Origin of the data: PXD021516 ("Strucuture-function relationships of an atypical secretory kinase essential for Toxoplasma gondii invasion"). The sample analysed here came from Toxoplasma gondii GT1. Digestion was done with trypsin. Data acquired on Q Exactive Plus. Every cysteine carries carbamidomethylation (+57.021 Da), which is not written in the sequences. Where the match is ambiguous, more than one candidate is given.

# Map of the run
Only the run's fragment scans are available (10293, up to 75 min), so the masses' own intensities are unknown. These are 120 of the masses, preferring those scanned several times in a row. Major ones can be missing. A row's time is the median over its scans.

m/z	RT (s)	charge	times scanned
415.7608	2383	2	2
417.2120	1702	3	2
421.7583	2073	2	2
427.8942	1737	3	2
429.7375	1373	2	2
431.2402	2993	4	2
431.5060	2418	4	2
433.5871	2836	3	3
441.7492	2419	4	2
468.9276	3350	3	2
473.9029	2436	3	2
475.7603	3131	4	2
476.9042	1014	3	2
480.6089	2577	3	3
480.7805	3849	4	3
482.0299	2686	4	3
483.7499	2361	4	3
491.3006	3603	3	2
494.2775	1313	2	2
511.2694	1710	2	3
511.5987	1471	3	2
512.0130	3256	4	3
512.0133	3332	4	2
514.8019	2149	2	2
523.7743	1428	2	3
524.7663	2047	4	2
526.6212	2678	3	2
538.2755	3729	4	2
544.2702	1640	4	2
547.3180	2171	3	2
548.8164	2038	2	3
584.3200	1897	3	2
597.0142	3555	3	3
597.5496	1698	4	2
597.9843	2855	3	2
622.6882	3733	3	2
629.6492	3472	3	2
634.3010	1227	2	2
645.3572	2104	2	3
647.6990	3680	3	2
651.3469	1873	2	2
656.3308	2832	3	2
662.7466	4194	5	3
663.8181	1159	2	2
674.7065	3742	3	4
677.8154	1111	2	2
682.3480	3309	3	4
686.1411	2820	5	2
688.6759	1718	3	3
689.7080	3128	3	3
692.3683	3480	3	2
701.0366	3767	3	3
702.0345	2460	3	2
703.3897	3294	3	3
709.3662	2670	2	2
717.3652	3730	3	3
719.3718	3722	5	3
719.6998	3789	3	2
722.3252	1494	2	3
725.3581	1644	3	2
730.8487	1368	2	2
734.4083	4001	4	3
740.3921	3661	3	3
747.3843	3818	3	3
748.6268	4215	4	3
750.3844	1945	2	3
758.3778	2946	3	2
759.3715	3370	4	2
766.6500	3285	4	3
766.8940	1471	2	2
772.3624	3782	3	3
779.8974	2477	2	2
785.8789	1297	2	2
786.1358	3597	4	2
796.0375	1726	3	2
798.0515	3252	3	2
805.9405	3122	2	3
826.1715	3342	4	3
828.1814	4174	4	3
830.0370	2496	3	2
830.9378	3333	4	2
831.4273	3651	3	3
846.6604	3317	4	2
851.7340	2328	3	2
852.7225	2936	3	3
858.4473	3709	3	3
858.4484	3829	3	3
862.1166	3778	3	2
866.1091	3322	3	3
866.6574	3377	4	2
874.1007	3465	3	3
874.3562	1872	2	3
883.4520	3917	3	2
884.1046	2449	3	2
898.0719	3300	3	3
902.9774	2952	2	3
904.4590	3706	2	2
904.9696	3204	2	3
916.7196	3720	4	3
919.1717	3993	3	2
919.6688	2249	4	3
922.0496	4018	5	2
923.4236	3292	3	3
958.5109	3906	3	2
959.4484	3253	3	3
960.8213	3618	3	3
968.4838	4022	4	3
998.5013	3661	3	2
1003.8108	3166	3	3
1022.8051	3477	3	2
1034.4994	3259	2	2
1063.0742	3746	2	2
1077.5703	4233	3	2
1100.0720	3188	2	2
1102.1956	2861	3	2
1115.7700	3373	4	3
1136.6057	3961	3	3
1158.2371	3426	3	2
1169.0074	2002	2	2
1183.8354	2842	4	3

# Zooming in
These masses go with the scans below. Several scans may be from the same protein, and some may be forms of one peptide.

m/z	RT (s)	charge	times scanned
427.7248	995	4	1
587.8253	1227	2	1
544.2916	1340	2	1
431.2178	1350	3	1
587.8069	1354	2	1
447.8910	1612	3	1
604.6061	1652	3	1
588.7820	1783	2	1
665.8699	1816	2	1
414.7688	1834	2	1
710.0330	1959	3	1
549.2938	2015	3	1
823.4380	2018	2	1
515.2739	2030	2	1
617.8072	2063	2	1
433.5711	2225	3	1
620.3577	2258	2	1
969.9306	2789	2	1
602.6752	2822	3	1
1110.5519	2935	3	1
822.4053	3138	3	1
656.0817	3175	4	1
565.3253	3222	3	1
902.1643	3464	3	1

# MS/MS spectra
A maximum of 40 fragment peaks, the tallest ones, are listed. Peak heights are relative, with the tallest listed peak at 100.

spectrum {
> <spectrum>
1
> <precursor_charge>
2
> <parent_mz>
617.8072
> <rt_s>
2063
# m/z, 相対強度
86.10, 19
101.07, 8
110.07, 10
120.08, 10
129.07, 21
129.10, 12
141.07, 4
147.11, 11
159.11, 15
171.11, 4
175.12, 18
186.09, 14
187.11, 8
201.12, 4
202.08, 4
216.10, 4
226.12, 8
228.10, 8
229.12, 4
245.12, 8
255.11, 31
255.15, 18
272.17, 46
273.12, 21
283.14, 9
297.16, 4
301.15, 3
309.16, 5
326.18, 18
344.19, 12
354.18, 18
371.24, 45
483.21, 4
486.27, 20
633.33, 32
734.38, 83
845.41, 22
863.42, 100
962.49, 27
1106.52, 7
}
Potential peptides:
#1 AGGSVETFDVPR - 0.99
Peaks accounted for: 863.42 -> y7, 734.38 -> y6, 272.17 -> y2, 371.24 -> y3, 633.33 -> y5, 255.11 -> b4-H2O, 962.49 -> y8, 845.41 -> y7-H2O, 273.12 -> b4, 129.07 -> b2, 486.27 -> y4, 354.18 -> b5-H2O, 175.12 -> y1, 255.15 -> y2-NH3, 159.11 -> internal SV-CO, 186.09 -> b3, 120.08 -> Imm-F, 187.11 -> internal SV, 101.07 -> a2, 245.12 -> a4, 202.08 -> internal GGS, 483.21 -> b6-H2O, 229.12 -> internal VE, 201.12 -> internal VE-CO, 301.15 -> internal GGSV

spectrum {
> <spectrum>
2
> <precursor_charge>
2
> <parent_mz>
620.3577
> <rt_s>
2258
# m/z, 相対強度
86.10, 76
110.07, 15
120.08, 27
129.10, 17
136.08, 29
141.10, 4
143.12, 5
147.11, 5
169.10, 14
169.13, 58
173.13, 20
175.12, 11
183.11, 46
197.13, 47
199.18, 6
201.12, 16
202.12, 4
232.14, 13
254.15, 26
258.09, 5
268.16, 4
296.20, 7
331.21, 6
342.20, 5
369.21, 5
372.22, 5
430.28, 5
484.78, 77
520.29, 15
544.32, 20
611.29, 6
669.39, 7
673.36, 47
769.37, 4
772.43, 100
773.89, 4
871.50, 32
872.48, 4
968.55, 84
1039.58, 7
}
Potential peptides:
#1 LSAPVVENVVGR - 0.99
Peaks accounted for: 772.43 -> y7, 968.55 -> y9, 484.78 -> y9 2+, 86.10 -> Imm-L/I, 169.13 -> internal PV-CO, 197.13 -> internal PV, 673.36 -> y6, 183.11 -> b2-H2O, 871.50 -> y8, 254.15 -> b3-H2O, 173.13 -> a2, 544.32 -> y5, 201.12 -> b2, 169.10 -> internal AP, 232.14 -> y2, 175.12 -> y1, 296.20 -> internal PVV, 331.21 -> y3, 430.28 -> y4, 369.21 -> b4, 141.10 -> internal AP-CO, 202.12 -> b2 13C, 268.16 -> internal APV

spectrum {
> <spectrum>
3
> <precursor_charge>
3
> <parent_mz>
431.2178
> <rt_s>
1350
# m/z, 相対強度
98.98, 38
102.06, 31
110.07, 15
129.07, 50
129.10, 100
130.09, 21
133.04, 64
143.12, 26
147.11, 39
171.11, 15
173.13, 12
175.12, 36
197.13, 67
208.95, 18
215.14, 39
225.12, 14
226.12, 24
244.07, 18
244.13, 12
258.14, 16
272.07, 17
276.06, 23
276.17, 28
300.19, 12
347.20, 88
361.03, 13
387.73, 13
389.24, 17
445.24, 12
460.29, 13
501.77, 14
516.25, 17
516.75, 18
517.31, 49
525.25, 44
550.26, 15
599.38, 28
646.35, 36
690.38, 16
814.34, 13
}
Potential peptides:
#1 ELCDKEGLATR - 0.90
Peaks accounted for: 347.20 -> y3, 133.04 -> Imm-C(cam), 517.31 -> y5, 525.25 -> y9 2+, 215.14 -> a2, 175.12 -> y1, 646.35 -> y6, 102.06 -> a1, 276.17 -> y2, 143.12 -> internal GL-CO, 276.06 -> internal CD, 516.75 -> y9-NH3 2+, 516.25 -> y9-H2O 2+, 258.14 -> internal KE, 171.11 -> internal GL, 550.26 -> b10-H2O 2+, 225.12 -> b2-H2O, 387.73 -> y7 2+, 814.34 -> b7-H2O, 460.29 -> y4, 244.13 -> internal DK, 445.24 -> y8 2+

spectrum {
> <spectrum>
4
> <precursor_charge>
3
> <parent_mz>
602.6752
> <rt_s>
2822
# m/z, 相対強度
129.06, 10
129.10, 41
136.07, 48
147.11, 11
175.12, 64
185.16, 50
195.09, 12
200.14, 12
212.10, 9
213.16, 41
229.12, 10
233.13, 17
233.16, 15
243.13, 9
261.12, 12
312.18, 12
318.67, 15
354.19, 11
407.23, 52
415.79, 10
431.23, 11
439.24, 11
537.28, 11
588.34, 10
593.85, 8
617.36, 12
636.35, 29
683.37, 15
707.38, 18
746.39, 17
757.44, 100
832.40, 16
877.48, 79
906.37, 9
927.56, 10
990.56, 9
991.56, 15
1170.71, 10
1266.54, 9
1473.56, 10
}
Potential peptides:
#1 HAVASAVAATGLPALVMAR - 0.90
Peaks accounted for: 757.44 -> y7, 175.12 -> y1, 636.35 -> b7, 707.38 -> b8, 318.67 -> b7 2+, 354.19 -> b8 2+, 537.28 -> b6, 431.23 -> b10-H2O 2+, 927.56 -> y9

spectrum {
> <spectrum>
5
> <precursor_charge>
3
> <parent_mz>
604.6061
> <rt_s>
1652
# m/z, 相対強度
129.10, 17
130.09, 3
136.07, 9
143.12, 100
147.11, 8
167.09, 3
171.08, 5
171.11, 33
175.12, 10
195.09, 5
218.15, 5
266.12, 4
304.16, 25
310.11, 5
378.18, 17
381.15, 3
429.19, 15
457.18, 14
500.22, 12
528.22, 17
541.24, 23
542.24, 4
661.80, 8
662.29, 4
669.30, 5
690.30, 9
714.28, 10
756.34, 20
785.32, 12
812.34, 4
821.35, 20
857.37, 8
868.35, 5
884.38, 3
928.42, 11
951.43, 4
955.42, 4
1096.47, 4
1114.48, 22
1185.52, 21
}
Potential peptides:
#1 AVFDGHAGEATSQYCAK - 0.99
Peaks accounted for: 143.12 -> a2, 171.11 -> b2, 541.24 -> y4, 1114.48 -> y10, 1185.52 -> y11, 821.35 -> y15 2+, 756.34 -> y6, 129.10 -> y1-H2O, 378.18 -> y3, 429.19 -> y7 2+, 457.18 -> internal FDGH, 928.42 -> y8, 690.30 -> y13 2+, 136.07 -> Imm-Y, 661.80 -> y12 2+, 147.11 -> y1, 857.37 -> y7, 195.09 -> internal GH, 218.15 -> y2, 669.30 -> y5, 310.11 -> internal DGH, 266.12 -> internal GHA, 812.34 -> y15-H2O 2+, 955.42 -> b10, 1096.47 -> y10-H2O, 167.09 -> internal GH-CO, 381.15 -> internal DGHA, 884.38 -> b9, 130.09 -> y1-NH3

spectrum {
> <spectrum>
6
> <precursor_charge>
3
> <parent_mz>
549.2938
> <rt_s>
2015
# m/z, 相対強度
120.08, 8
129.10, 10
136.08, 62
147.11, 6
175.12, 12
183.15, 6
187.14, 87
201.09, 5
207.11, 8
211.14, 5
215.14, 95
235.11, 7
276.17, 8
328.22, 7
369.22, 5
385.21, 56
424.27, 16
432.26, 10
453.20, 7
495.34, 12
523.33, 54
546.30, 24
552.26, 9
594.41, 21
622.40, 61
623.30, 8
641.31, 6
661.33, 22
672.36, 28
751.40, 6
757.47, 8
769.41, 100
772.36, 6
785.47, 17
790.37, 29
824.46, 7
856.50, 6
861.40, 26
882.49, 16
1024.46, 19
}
Potential peptides:
#1 RGPLVVYAEDNGVTR - 0.99
Peaks accounted for: 136.08 -> Imm-Y, 622.40 -> b6, 523.33 -> b5, 790.37 -> y7, 861.40 -> y8, 546.30 -> y5, 661.33 -> y6, 594.41 -> a6, 1024.46 -> y9, 785.47 -> b7, 424.27 -> b4, 175.12 -> y1, 495.34 -> a5, 432.26 -> y4, 207.11 -> internal YA-CO, 276.17 -> y2, 757.47 -> a7, 235.11 -> internal YA, 183.15 -> internal PL-CO, 856.50 -> b8, 772.36 -> y7-H2O, 211.14 -> internal PL, 201.09 -> internal AE
Probably mixed in: TLLPPEEVAK/2 at m/z 548.82, with 147.11 -> y1, 215.14 -> b2, 328.22 -> b3, 672.36 -> y6, 769.41 -> y7, 882.49 -> y8

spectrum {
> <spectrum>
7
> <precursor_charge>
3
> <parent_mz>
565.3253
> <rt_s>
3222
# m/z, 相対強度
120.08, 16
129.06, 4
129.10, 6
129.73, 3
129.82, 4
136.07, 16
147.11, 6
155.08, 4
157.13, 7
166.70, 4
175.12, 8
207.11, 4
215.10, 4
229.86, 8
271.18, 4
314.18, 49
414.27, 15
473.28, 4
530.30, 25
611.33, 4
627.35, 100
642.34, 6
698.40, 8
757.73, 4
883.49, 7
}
Potential peptides:
#1 VDSLNLLQLAPGGALGR - 0.99
Peaks accounted for: 627.35 -> y7, 314.18 -> y7 2+, 530.30 -> y6, 698.40 -> y8, 175.12 -> y1, 883.49 -> b8, 642.34 -> b6, 155.08 -> internal PG, 129.06 -> internal GA, 215.10 -> b2, 473.28 -> y5

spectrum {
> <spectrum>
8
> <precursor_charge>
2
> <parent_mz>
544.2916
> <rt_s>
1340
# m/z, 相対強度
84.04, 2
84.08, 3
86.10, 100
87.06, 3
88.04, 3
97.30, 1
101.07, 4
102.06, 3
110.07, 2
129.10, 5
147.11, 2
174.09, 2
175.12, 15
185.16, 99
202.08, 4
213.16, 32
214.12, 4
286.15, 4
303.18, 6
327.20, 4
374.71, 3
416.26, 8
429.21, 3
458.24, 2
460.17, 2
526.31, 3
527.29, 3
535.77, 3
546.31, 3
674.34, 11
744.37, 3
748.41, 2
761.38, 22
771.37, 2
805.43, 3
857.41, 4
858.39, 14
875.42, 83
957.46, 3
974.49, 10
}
Potential peptides:
#1 IVNSEEIQR - 0.99
Peaks accounted for: 86.10 -> Imm-L/I, 185.16 -> a2, 875.42 -> y7, 213.16 -> b2, 761.38 -> y6, 175.12 -> y1, 858.39 -> y7-NH3, 674.34 -> y5, 974.49 -> y8, 416.26 -> y3, 303.18 -> y2, 327.20 -> b3, 101.07 -> Imm-Q, 202.08 -> internal NS, 857.41 -> y7-H2O, 214.12 -> internal VN, 286.15 -> y2-NH3, 87.06 -> Imm-N, 527.29 -> y4-H2O, 429.21 -> y7-H2O 2+, 102.06 -> Imm-E, 957.46 -> y8-NH3, 84.04 -> Imm-E-H2O, 174.09 -> internal NS-CO

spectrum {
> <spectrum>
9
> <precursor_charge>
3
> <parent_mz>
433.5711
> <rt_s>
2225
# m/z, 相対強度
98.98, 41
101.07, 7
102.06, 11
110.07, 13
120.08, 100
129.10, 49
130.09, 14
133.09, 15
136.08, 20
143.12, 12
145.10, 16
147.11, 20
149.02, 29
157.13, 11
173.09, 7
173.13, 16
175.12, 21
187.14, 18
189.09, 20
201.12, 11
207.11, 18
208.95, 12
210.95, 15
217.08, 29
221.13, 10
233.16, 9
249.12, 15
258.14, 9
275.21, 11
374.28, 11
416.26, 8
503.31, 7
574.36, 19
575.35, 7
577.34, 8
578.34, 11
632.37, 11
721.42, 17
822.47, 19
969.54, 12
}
Potential peptides:
#1 LSEFTFAEVKK - 0.99
Peaks accounted for: 120.08 -> Imm-F, 129.10 -> y1-H2O, 147.11 -> y1, 822.47 -> y7, 574.36 -> y5, 721.42 -> y6, 173.13 -> a2, 130.09 -> y1-NH3, 969.54 -> y8, 102.06 -> Imm-E, 374.28 -> y3, 201.12 -> b2, 275.21 -> y2

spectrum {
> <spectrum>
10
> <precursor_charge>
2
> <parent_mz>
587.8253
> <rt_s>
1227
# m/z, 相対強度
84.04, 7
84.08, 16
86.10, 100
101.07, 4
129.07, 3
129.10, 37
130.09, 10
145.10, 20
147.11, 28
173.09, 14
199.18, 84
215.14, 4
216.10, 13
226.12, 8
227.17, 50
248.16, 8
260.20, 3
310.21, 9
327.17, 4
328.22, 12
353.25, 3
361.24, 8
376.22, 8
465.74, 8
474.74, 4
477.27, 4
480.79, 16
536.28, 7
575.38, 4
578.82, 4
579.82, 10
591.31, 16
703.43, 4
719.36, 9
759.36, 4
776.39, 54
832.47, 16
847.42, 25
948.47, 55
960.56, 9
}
Potential peptides:
#1 LLTAGQNTGATK - 0.99
Peaks accounted for: 86.10 -> Imm-L/I, 199.18 -> a2, 948.47 -> y10, 776.39 -> y8, 227.17 -> b2, 129.10 -> y1-H2O, 147.11 -> y1, 847.42 -> y9, 145.10 -> internal TA-CO, 591.31 -> y6, 84.08 -> Imm-K-NH3, 173.09 -> internal TA, 216.10 -> internal NT, 328.22 -> b3, 130.09 -> y1-NH3, 719.36 -> y7, 310.21 -> b3-H2O, 465.74 -> y10-H2O 2+, 376.22 -> y4, 248.16 -> y2, 84.04 -> Imm-Q-NH3, 477.27 -> y5, 578.82 -> precursor-H2O 2+, 474.74 -> y10 2+, 215.14 -> internal LT, 759.36 -> y8-NH3, 101.07 -> Imm-Q, 129.07 -> internal AG

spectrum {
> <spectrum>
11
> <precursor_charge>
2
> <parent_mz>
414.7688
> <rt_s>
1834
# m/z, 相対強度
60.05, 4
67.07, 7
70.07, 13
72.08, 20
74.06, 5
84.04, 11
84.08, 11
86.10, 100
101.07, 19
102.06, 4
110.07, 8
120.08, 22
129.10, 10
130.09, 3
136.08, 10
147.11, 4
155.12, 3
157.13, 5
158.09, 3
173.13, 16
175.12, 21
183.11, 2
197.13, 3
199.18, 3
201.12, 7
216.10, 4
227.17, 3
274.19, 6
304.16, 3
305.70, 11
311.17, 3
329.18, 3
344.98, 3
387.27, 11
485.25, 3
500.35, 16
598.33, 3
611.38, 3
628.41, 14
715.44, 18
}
Potential peptides:
#1 LSQILVR - 0.90
Peaks accounted for: 86.10 -> Imm-L/I, 175.12 -> y1, 72.08 -> Imm-V, 101.07 -> Imm-Q, 715.44 -> y6, 500.35 -> y4, 173.13 -> a2, 628.41 -> y5, 84.04 -> Imm-Q-NH3, 387.27 -> y3, 201.12 -> b2, 274.19 -> y2, 216.10 -> internal SQ, 60.05 -> Imm-S, 199.18 -> internal IL-CO, 329.18 -> b3, 611.38 -> y5-NH3, 158.09 -> y1-NH3, 311.17 -> b3-H2O, 227.17 -> internal IL, 183.11 -> b2-H2O

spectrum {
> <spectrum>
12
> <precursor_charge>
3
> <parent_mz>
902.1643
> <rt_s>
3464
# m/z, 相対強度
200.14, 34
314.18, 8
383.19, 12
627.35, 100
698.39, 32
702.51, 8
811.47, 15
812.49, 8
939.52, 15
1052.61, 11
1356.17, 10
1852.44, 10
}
Relative to scan 7, the neutral mass is about 1010.52 Da heavier. Recurring here: scan 7's y7, y7 2+ and y8.
Potential peptides:
#1 NIPGVELCKVDSLNLLQLAPGGALGR - 0.60
Peaks accounted for: 627.35 -> y7, 200.14 -> a2, 698.39 -> y8, 811.47 -> y9, 939.52 -> y10, 383.19 -> internal PGVE, 1052.61 -> y11, 314.18 -> y7 2+

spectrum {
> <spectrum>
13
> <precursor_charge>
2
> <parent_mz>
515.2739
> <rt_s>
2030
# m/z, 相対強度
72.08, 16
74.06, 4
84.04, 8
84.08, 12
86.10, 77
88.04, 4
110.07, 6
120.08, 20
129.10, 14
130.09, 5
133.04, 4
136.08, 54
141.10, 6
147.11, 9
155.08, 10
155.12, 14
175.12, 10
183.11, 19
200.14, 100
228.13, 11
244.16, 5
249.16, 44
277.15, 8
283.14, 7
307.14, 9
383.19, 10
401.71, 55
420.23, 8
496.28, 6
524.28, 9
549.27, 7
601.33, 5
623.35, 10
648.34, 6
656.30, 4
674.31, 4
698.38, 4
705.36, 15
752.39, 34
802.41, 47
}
Potential peptides:
#1 NIPGVELCK - 0.99
Peaks accounted for: 200.14 -> a2, 86.10 -> Imm-L/I, 401.71 -> y7 2+, 802.41 -> y7, 72.08 -> Imm-V, 705.36 -> y6, 129.10 -> y1-H2O, 84.08 -> Imm-K-NH3, 228.13 -> b2, 155.08 -> internal PG, 383.19 -> internal PGVE, 307.14 -> y2, 147.11 -> y1, 420.23 -> y3, 84.04 -> Imm-E-H2O, 549.27 -> y4, 496.28 -> internal PGVEL, 648.34 -> y5, 130.09 -> y1-NH3, 656.30 -> internal PGVELC, 133.04 -> Imm-C(cam)

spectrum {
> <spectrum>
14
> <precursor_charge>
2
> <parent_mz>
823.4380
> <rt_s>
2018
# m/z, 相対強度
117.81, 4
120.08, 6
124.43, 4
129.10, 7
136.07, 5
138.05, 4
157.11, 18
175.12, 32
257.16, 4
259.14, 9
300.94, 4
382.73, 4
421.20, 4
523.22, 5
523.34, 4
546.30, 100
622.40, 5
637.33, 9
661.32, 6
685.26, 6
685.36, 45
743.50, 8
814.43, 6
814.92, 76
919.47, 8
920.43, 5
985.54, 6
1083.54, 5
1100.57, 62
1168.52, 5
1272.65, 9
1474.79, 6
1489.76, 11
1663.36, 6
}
Same neutral mass as scan 6, at another charge and at about the same time. Shared peaks include scan 6's b6, y1, y5 and y6.
Potential peptides:
#1 RGPLVVYAEDNGVTR - 0.90
Peaks accounted for: 546.30 -> y5, 814.92 -> precursor-NH3 2+, 1100.57 -> b10, 175.12 -> y1, 157.11 -> y1-H2O, 1489.76 -> y14, 259.14 -> y2-NH3, 814.43 -> precursor-H2O 2+, 661.32 -> y6, 985.54 -> b9, 136.07 -> Imm-Y, 622.40 -> b6, 1083.54 -> b10-NH3

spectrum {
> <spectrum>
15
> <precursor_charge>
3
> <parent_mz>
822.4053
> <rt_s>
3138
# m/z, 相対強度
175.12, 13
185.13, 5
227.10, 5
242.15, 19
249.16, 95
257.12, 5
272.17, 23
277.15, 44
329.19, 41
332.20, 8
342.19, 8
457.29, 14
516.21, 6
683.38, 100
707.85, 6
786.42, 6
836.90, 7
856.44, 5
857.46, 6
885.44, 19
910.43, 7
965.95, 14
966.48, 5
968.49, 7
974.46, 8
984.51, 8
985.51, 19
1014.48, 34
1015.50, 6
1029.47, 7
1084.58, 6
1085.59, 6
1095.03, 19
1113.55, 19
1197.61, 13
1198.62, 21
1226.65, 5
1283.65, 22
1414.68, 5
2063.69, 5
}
Potential peptides:
#1 YILQQFEEMGLVESDPEKPGR - 0.99
Peaks accounted for: 683.38 -> y6, 249.16 -> a2, 277.15 -> b2, 329.19 -> y3, 1014.48 -> y9, 1283.65 -> y12, 242.15 -> internal LQ, 885.44 -> y8, 1113.55 -> y10, 1095.03 -> y19 2+, 457.29 -> y4, 965.95 -> y17-NH3 2+, 175.12 -> y1, 974.46 -> y17 2+, 342.19 -> y6 2+, 836.90 -> y15 2+, 1029.47 -> y18-H2O 2+, 910.43 -> y16 2+, 707.85 -> y13 2+, 1226.65 -> y11, 1414.68 -> y13, 257.12 -> internal QQ, 227.10 -> internal PE

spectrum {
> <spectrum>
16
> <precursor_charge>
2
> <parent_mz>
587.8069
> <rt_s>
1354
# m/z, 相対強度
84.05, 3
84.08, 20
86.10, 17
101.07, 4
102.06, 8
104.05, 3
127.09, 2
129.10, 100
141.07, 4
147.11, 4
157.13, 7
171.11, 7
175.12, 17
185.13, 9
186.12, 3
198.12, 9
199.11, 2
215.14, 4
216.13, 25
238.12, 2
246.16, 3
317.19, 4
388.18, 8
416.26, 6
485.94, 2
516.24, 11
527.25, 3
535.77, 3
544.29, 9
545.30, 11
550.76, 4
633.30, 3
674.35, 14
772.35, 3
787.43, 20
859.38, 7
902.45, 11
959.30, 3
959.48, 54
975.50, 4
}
Potential peptides:
#1 SKGDLEEVAAR - 0.99
Peaks accounted for: 959.48 -> y9, 216.13 -> b2, 787.43 -> y7, 84.08 -> Imm-K-NH3, 86.10 -> Imm-L/I, 175.12 -> y1, 674.35 -> y6, 902.45 -> y8, 545.30 -> y5, 198.12 -> b2-H2O, 544.29 -> y10 2+, 388.18 -> b4, 102.06 -> Imm-E, 171.11 -> internal VA, 416.26 -> y4, 317.19 -> y3, 246.16 -> y2, 84.05 -> Imm-E-H2O, 535.77 -> y10-NH3 2+, 186.12 -> internal KG, 199.11 -> b2-NH3

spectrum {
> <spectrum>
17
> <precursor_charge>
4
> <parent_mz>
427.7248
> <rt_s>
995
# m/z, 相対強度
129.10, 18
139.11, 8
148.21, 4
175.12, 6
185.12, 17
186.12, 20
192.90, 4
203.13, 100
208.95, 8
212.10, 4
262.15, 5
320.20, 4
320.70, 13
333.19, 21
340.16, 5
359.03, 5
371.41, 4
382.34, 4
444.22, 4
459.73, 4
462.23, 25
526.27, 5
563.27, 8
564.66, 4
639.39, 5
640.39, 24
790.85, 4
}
Potential peptides:
#1 LSKDHKPNQPTEASR - 0.90
Peaks accounted for: 462.23 -> y4, 333.19 -> y3, 563.27 -> y5, 175.12 -> y1, 340.16 -> internal PNQ, 262.15 -> y2, 444.22 -> y4-H2O

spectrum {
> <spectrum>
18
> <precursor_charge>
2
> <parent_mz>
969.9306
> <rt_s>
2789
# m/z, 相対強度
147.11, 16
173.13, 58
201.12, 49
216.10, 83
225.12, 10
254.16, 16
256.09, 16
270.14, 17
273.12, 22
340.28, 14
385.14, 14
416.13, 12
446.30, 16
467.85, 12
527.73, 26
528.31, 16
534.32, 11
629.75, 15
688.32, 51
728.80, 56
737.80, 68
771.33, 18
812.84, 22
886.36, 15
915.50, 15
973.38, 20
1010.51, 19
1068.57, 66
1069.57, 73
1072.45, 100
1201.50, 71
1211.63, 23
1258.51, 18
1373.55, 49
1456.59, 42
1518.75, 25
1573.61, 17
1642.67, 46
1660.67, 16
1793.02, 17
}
Potential peptides:
#1 RPSDAEDDSVEGDTVSLF - 0.99
Peaks accounted for: 1072.45 -> b10, 1201.50 -> b11, 737.80 -> b14 2+, 173.13 -> internal TV-CO, 728.80 -> b14-H2O 2+, 1373.55 -> b13, 201.12 -> internal TV, 1642.67 -> b16-H2O, 1456.59 -> b14-H2O, 527.73 -> b10-H2O 2+, 973.38 -> b9, 771.33 -> b7, 1258.51 -> b12, 254.16 -> b2, 1660.67 -> b16, 886.36 -> b8, 629.75 -> b12 2+

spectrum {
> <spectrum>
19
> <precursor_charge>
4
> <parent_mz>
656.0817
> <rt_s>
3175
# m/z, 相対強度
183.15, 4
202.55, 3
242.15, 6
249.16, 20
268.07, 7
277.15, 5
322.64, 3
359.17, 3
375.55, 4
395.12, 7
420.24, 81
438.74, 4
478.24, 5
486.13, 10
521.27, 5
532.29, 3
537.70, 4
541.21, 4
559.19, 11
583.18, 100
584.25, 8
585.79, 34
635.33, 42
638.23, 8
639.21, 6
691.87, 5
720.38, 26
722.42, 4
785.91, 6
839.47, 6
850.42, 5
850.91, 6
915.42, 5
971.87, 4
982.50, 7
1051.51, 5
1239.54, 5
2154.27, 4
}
Against scan 15, the neutral mass is about 156.10 Da heavier. Shared peaks include that scan's b2. Moved by the same mass, divided by the ion's charge: that scan's y6 2+ to 420.24 (y7 2+ here), y13 2+ to 785.91 (y14 2+ here).
Potential peptides:
#1 YILQQFEEMGLVESDPEKPGRR - 0.90
Peaks accounted for: 420.24 -> y7 2+, 635.33 -> y11 2+, 585.79 -> y10 2+, 720.38 -> y13 2+, 249.16 -> a2, 785.91 -> y14 2+, 242.15 -> internal LQ, 691.87 -> y12 2+, 521.27 -> y9 2+, 850.42 -> y15 2+, 1051.51 -> b8, 277.15 -> b2

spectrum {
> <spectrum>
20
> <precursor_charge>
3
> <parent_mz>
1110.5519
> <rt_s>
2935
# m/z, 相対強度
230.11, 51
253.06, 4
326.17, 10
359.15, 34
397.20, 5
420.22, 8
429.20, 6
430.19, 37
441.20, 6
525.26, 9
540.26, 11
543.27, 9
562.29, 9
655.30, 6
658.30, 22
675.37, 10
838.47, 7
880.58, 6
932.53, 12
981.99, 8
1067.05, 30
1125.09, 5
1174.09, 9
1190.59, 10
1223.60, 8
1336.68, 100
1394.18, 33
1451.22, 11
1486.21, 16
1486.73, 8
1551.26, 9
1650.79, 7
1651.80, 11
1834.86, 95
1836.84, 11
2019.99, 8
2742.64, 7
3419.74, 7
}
Potential peptides:
#1 TQEALDPEVVDLGKPSPYAEEESGILAASASR - 0.99
Peaks accounted for: 1336.68 -> y26 2+, 1834.86 -> y18, 230.11 -> b2, 430.19 -> b4, 359.15 -> b3, 1394.18 -> y27 2+, 1067.05 -> y21 2+, 658.30 -> b6, 540.26 -> internal PEVVD, 326.17 -> internal LDP, 1190.59 -> y12, 675.37 -> y7, 525.26 -> b5-H2O, 1174.09 -> y23 2+, 562.29 -> y6, 543.27 -> b5, 2019.99 -> y20, 420.22 -> y4, 981.99 -> y19 2+, 1650.79 -> y16, 429.20 -> internal EALD, 441.20 -> internal DPEV, 397.20 -> internal ALDP

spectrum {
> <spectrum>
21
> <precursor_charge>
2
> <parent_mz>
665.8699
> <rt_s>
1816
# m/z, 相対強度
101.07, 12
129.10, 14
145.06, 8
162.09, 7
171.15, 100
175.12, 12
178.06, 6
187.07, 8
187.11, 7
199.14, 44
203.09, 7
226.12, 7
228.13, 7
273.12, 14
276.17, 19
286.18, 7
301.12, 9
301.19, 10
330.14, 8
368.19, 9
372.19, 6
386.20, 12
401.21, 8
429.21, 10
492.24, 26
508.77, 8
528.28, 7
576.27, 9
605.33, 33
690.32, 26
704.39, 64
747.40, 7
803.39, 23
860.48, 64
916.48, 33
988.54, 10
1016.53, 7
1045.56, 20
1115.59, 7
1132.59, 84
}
Potential peptides:
#1 VVSGQGVVLSETR - 0.99
Peaks accounted for: 171.15 -> a2, 1132.59 -> y11, 704.39 -> y6, 860.48 -> y8, 199.14 -> b2, 605.33 -> y5, 492.24 -> y4, 1045.56 -> y10, 276.17 -> y2, 273.12 -> internal SGQ, 175.12 -> y1, 101.07 -> Imm-Q, 988.54 -> y9, 330.14 -> internal SGQG, 145.06 -> internal SG, 187.11 -> internal VS, 286.18 -> b3, 528.28 -> b6, 372.19 -> internal VSGQ

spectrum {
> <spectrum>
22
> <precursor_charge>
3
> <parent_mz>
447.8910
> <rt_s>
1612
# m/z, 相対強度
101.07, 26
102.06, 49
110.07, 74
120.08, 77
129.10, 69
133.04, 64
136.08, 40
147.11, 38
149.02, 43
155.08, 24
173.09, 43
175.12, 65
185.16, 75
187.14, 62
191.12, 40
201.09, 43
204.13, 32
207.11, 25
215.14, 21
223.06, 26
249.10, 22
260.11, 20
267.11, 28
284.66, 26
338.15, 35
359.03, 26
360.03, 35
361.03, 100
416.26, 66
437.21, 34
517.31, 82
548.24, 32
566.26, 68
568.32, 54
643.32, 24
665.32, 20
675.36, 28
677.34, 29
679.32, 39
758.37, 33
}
Potential peptides:
#1 EHAVEVCTGALR - 0.99
Peaks accounted for: 517.31 -> y5, 110.07 -> Imm-H, 566.26 -> b5, 416.26 -> y4, 175.12 -> y1, 133.04 -> Imm-C(cam), 102.06 -> a1, 338.15 -> b3, 437.21 -> b4, 548.24 -> b5-H2O, 677.34 -> y6, 267.11 -> b2, 249.10 -> b2-H2O, 665.32 -> b6

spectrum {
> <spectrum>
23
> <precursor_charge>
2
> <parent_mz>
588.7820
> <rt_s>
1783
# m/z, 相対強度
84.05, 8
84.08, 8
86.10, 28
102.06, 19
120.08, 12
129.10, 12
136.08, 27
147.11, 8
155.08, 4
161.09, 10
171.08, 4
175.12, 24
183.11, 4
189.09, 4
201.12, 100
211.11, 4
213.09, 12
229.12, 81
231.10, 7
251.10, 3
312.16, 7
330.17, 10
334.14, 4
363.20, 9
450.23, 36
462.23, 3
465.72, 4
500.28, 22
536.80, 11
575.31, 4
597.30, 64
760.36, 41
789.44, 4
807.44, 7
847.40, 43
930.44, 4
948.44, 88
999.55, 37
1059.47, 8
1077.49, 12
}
Potential peptides:
#1 VETSYFSSTR - 0.99
Peaks accounted for: 201.12 -> a2, 948.44 -> y8, 229.12 -> b2, 597.30 -> y5, 847.40 -> y7, 760.36 -> y6, 450.23 -> y4, 136.08 -> Imm-Y, 175.12 -> y1, 102.06 -> Imm-E, 1077.49 -> y9, 120.08 -> Imm-F, 213.09 -> internal ET-H2O, 161.09 -> internal TS-CO, 330.17 -> b3, 363.20 -> y3, 84.05 -> Imm-E-H2O, 312.16 -> b3-H2O, 231.10 -> internal ET, 171.08 -> internal TS-H2O, 465.72 -> y8-H2O 2+, 189.09 -> internal TS, 211.11 -> b2-H2O, 930.44 -> y8-H2O, 251.10 -> internal SY

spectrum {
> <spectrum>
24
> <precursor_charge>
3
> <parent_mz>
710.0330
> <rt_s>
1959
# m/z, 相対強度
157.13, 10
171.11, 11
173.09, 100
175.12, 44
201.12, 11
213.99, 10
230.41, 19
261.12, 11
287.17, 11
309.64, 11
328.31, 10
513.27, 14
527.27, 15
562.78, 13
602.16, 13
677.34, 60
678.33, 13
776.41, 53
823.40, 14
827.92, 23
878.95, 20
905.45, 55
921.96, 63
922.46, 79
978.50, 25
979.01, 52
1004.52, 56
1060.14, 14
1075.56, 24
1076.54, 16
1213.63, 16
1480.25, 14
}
Potential peptides:
#1 TALSTANKEHAVEVCTGALR - 0.90
Peaks accounted for: 173.09 -> b2, 922.46 -> y17 2+ 13C, 921.96 -> y17 2+, 677.34 -> y6, 1004.52 -> y9, 905.45 -> y8, 776.41 -> y7, 979.01 -> y18 2+ 13C, 175.12 -> y1, 978.50 -> y18 2+, 1075.56 -> y10, 827.92 -> y15 2+, 527.27 -> b10 2+, 562.78 -> b11 2+, 171.11 -> internal AV, 201.12 -> internal LS

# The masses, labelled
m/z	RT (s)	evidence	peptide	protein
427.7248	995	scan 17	LSKDHKPNQPTEASR	protein-serine/threonine phosphatase (A0A125YP66)
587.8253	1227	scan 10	LLTAGQNTGATK	AK
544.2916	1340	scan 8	IVNSEEIQR	Ribosomal protein RPL4 (A0A125YTR1)
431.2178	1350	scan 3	ELCDKEGLATR	AK
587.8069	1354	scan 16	SKGDLEEVAAR	protein-serine/threonine phosphatase (A0A125YP66)
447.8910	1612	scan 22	EHAVEVCTGALR	AK
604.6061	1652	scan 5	AVFDGHAGEATSQYCAK	protein-serine/threonine phosphatase (A0A125YP66)
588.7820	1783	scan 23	VETSYFSSTR	Alba 2 (A0A125YFQ6)
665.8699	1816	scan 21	VVSGQGVVLSETR	protein-serine/threonine phosphatase (A0A125YP66)
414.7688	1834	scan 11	LSQILVR	-
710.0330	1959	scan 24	TALSTANKEHAVEVCTGALR	AK
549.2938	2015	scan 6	RGPLVVYAEDNGVTR	Ribosomal protein RPL4 (A0A125YTR1)
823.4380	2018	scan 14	RGPLVVYAEDNGVTR	Ribosomal protein RPL4 (A0A125YTR1)
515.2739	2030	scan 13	NIPGVELCK	Ribosomal protein RPL4 (A0A125YTR1)
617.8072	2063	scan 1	AGGSVETFDVPR	protein-serine/threonine phosphatase (A0A125YP66)
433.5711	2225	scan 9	LSEFTFAEVKK	protein-serine/threonine phosphatase (A0A125YP66)
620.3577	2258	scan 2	LSAPVVENVVGR	protein-serine/threonine phosphatase (A0A125YP66)
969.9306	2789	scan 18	RPSDAEDDSVEGDTVSLF	protein-serine/threonine phosphatase (A0A125YP66)
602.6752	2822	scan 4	HAVASAVAATGLPALVMAR	Ribosomal protein RPL4 (A0A125YTR1)
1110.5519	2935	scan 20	TQEALDPEVVDLGKPSPYAEEESGILAASASR	protein-serine/threonine phosphatase (A0A125YP66)
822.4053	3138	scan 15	YILQQFEEMGLVESDPEKPGR	Ribosomal protein RPS19 (S7UVX4)
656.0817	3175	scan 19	YILQQFEEMGLVESDPEKPGRR	Ribosomal protein RPS19 (S7UVX4)
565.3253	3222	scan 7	VDSLNLLQLAPGGALGR	Ribosomal protein RPL4 (A0A125YTR1)
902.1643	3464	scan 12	NIPGVELCKVDSLNLLQLAPGGALGR (uncertain)	Ribosomal protein RPL4 (A0A125YTR1), if the peptide is right

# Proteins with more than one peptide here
- Scans 1, 2, 5, 9, 16, 17, 18, 20 and 21: 9 peptides of protein-serine/threonine phosphatase (TGGT1_270320, A0A125YP66). These scans cover residues 69-100, 209-225, 234-244, 275-286, 359-373, 377-388, 463-473 and 508-538 of its 538 residues.
- Scans 3, 10, 22 and 24: 4 peptides of Adenosine kinase (AK, Q9TVW2). These scans cover residues 105-115 and 242-273 of its 363 residues.
- Scans 4, 6, 7, 8, 13 and 14: 5 peptides of Ribosomal protein RPL4 (TGGT1_309120, A0A125YTR1). These scans cover residues 122-140, 206-220, 224-249 and 295-303 of its 416 residues. Scan 12 may belong here too.
- Scans 15 and 19: 2 peptides of Ribosomal protein RPS19 (TGGT1_212290, S7UVX4). These scans cover residues 268-289 of its 313 residues.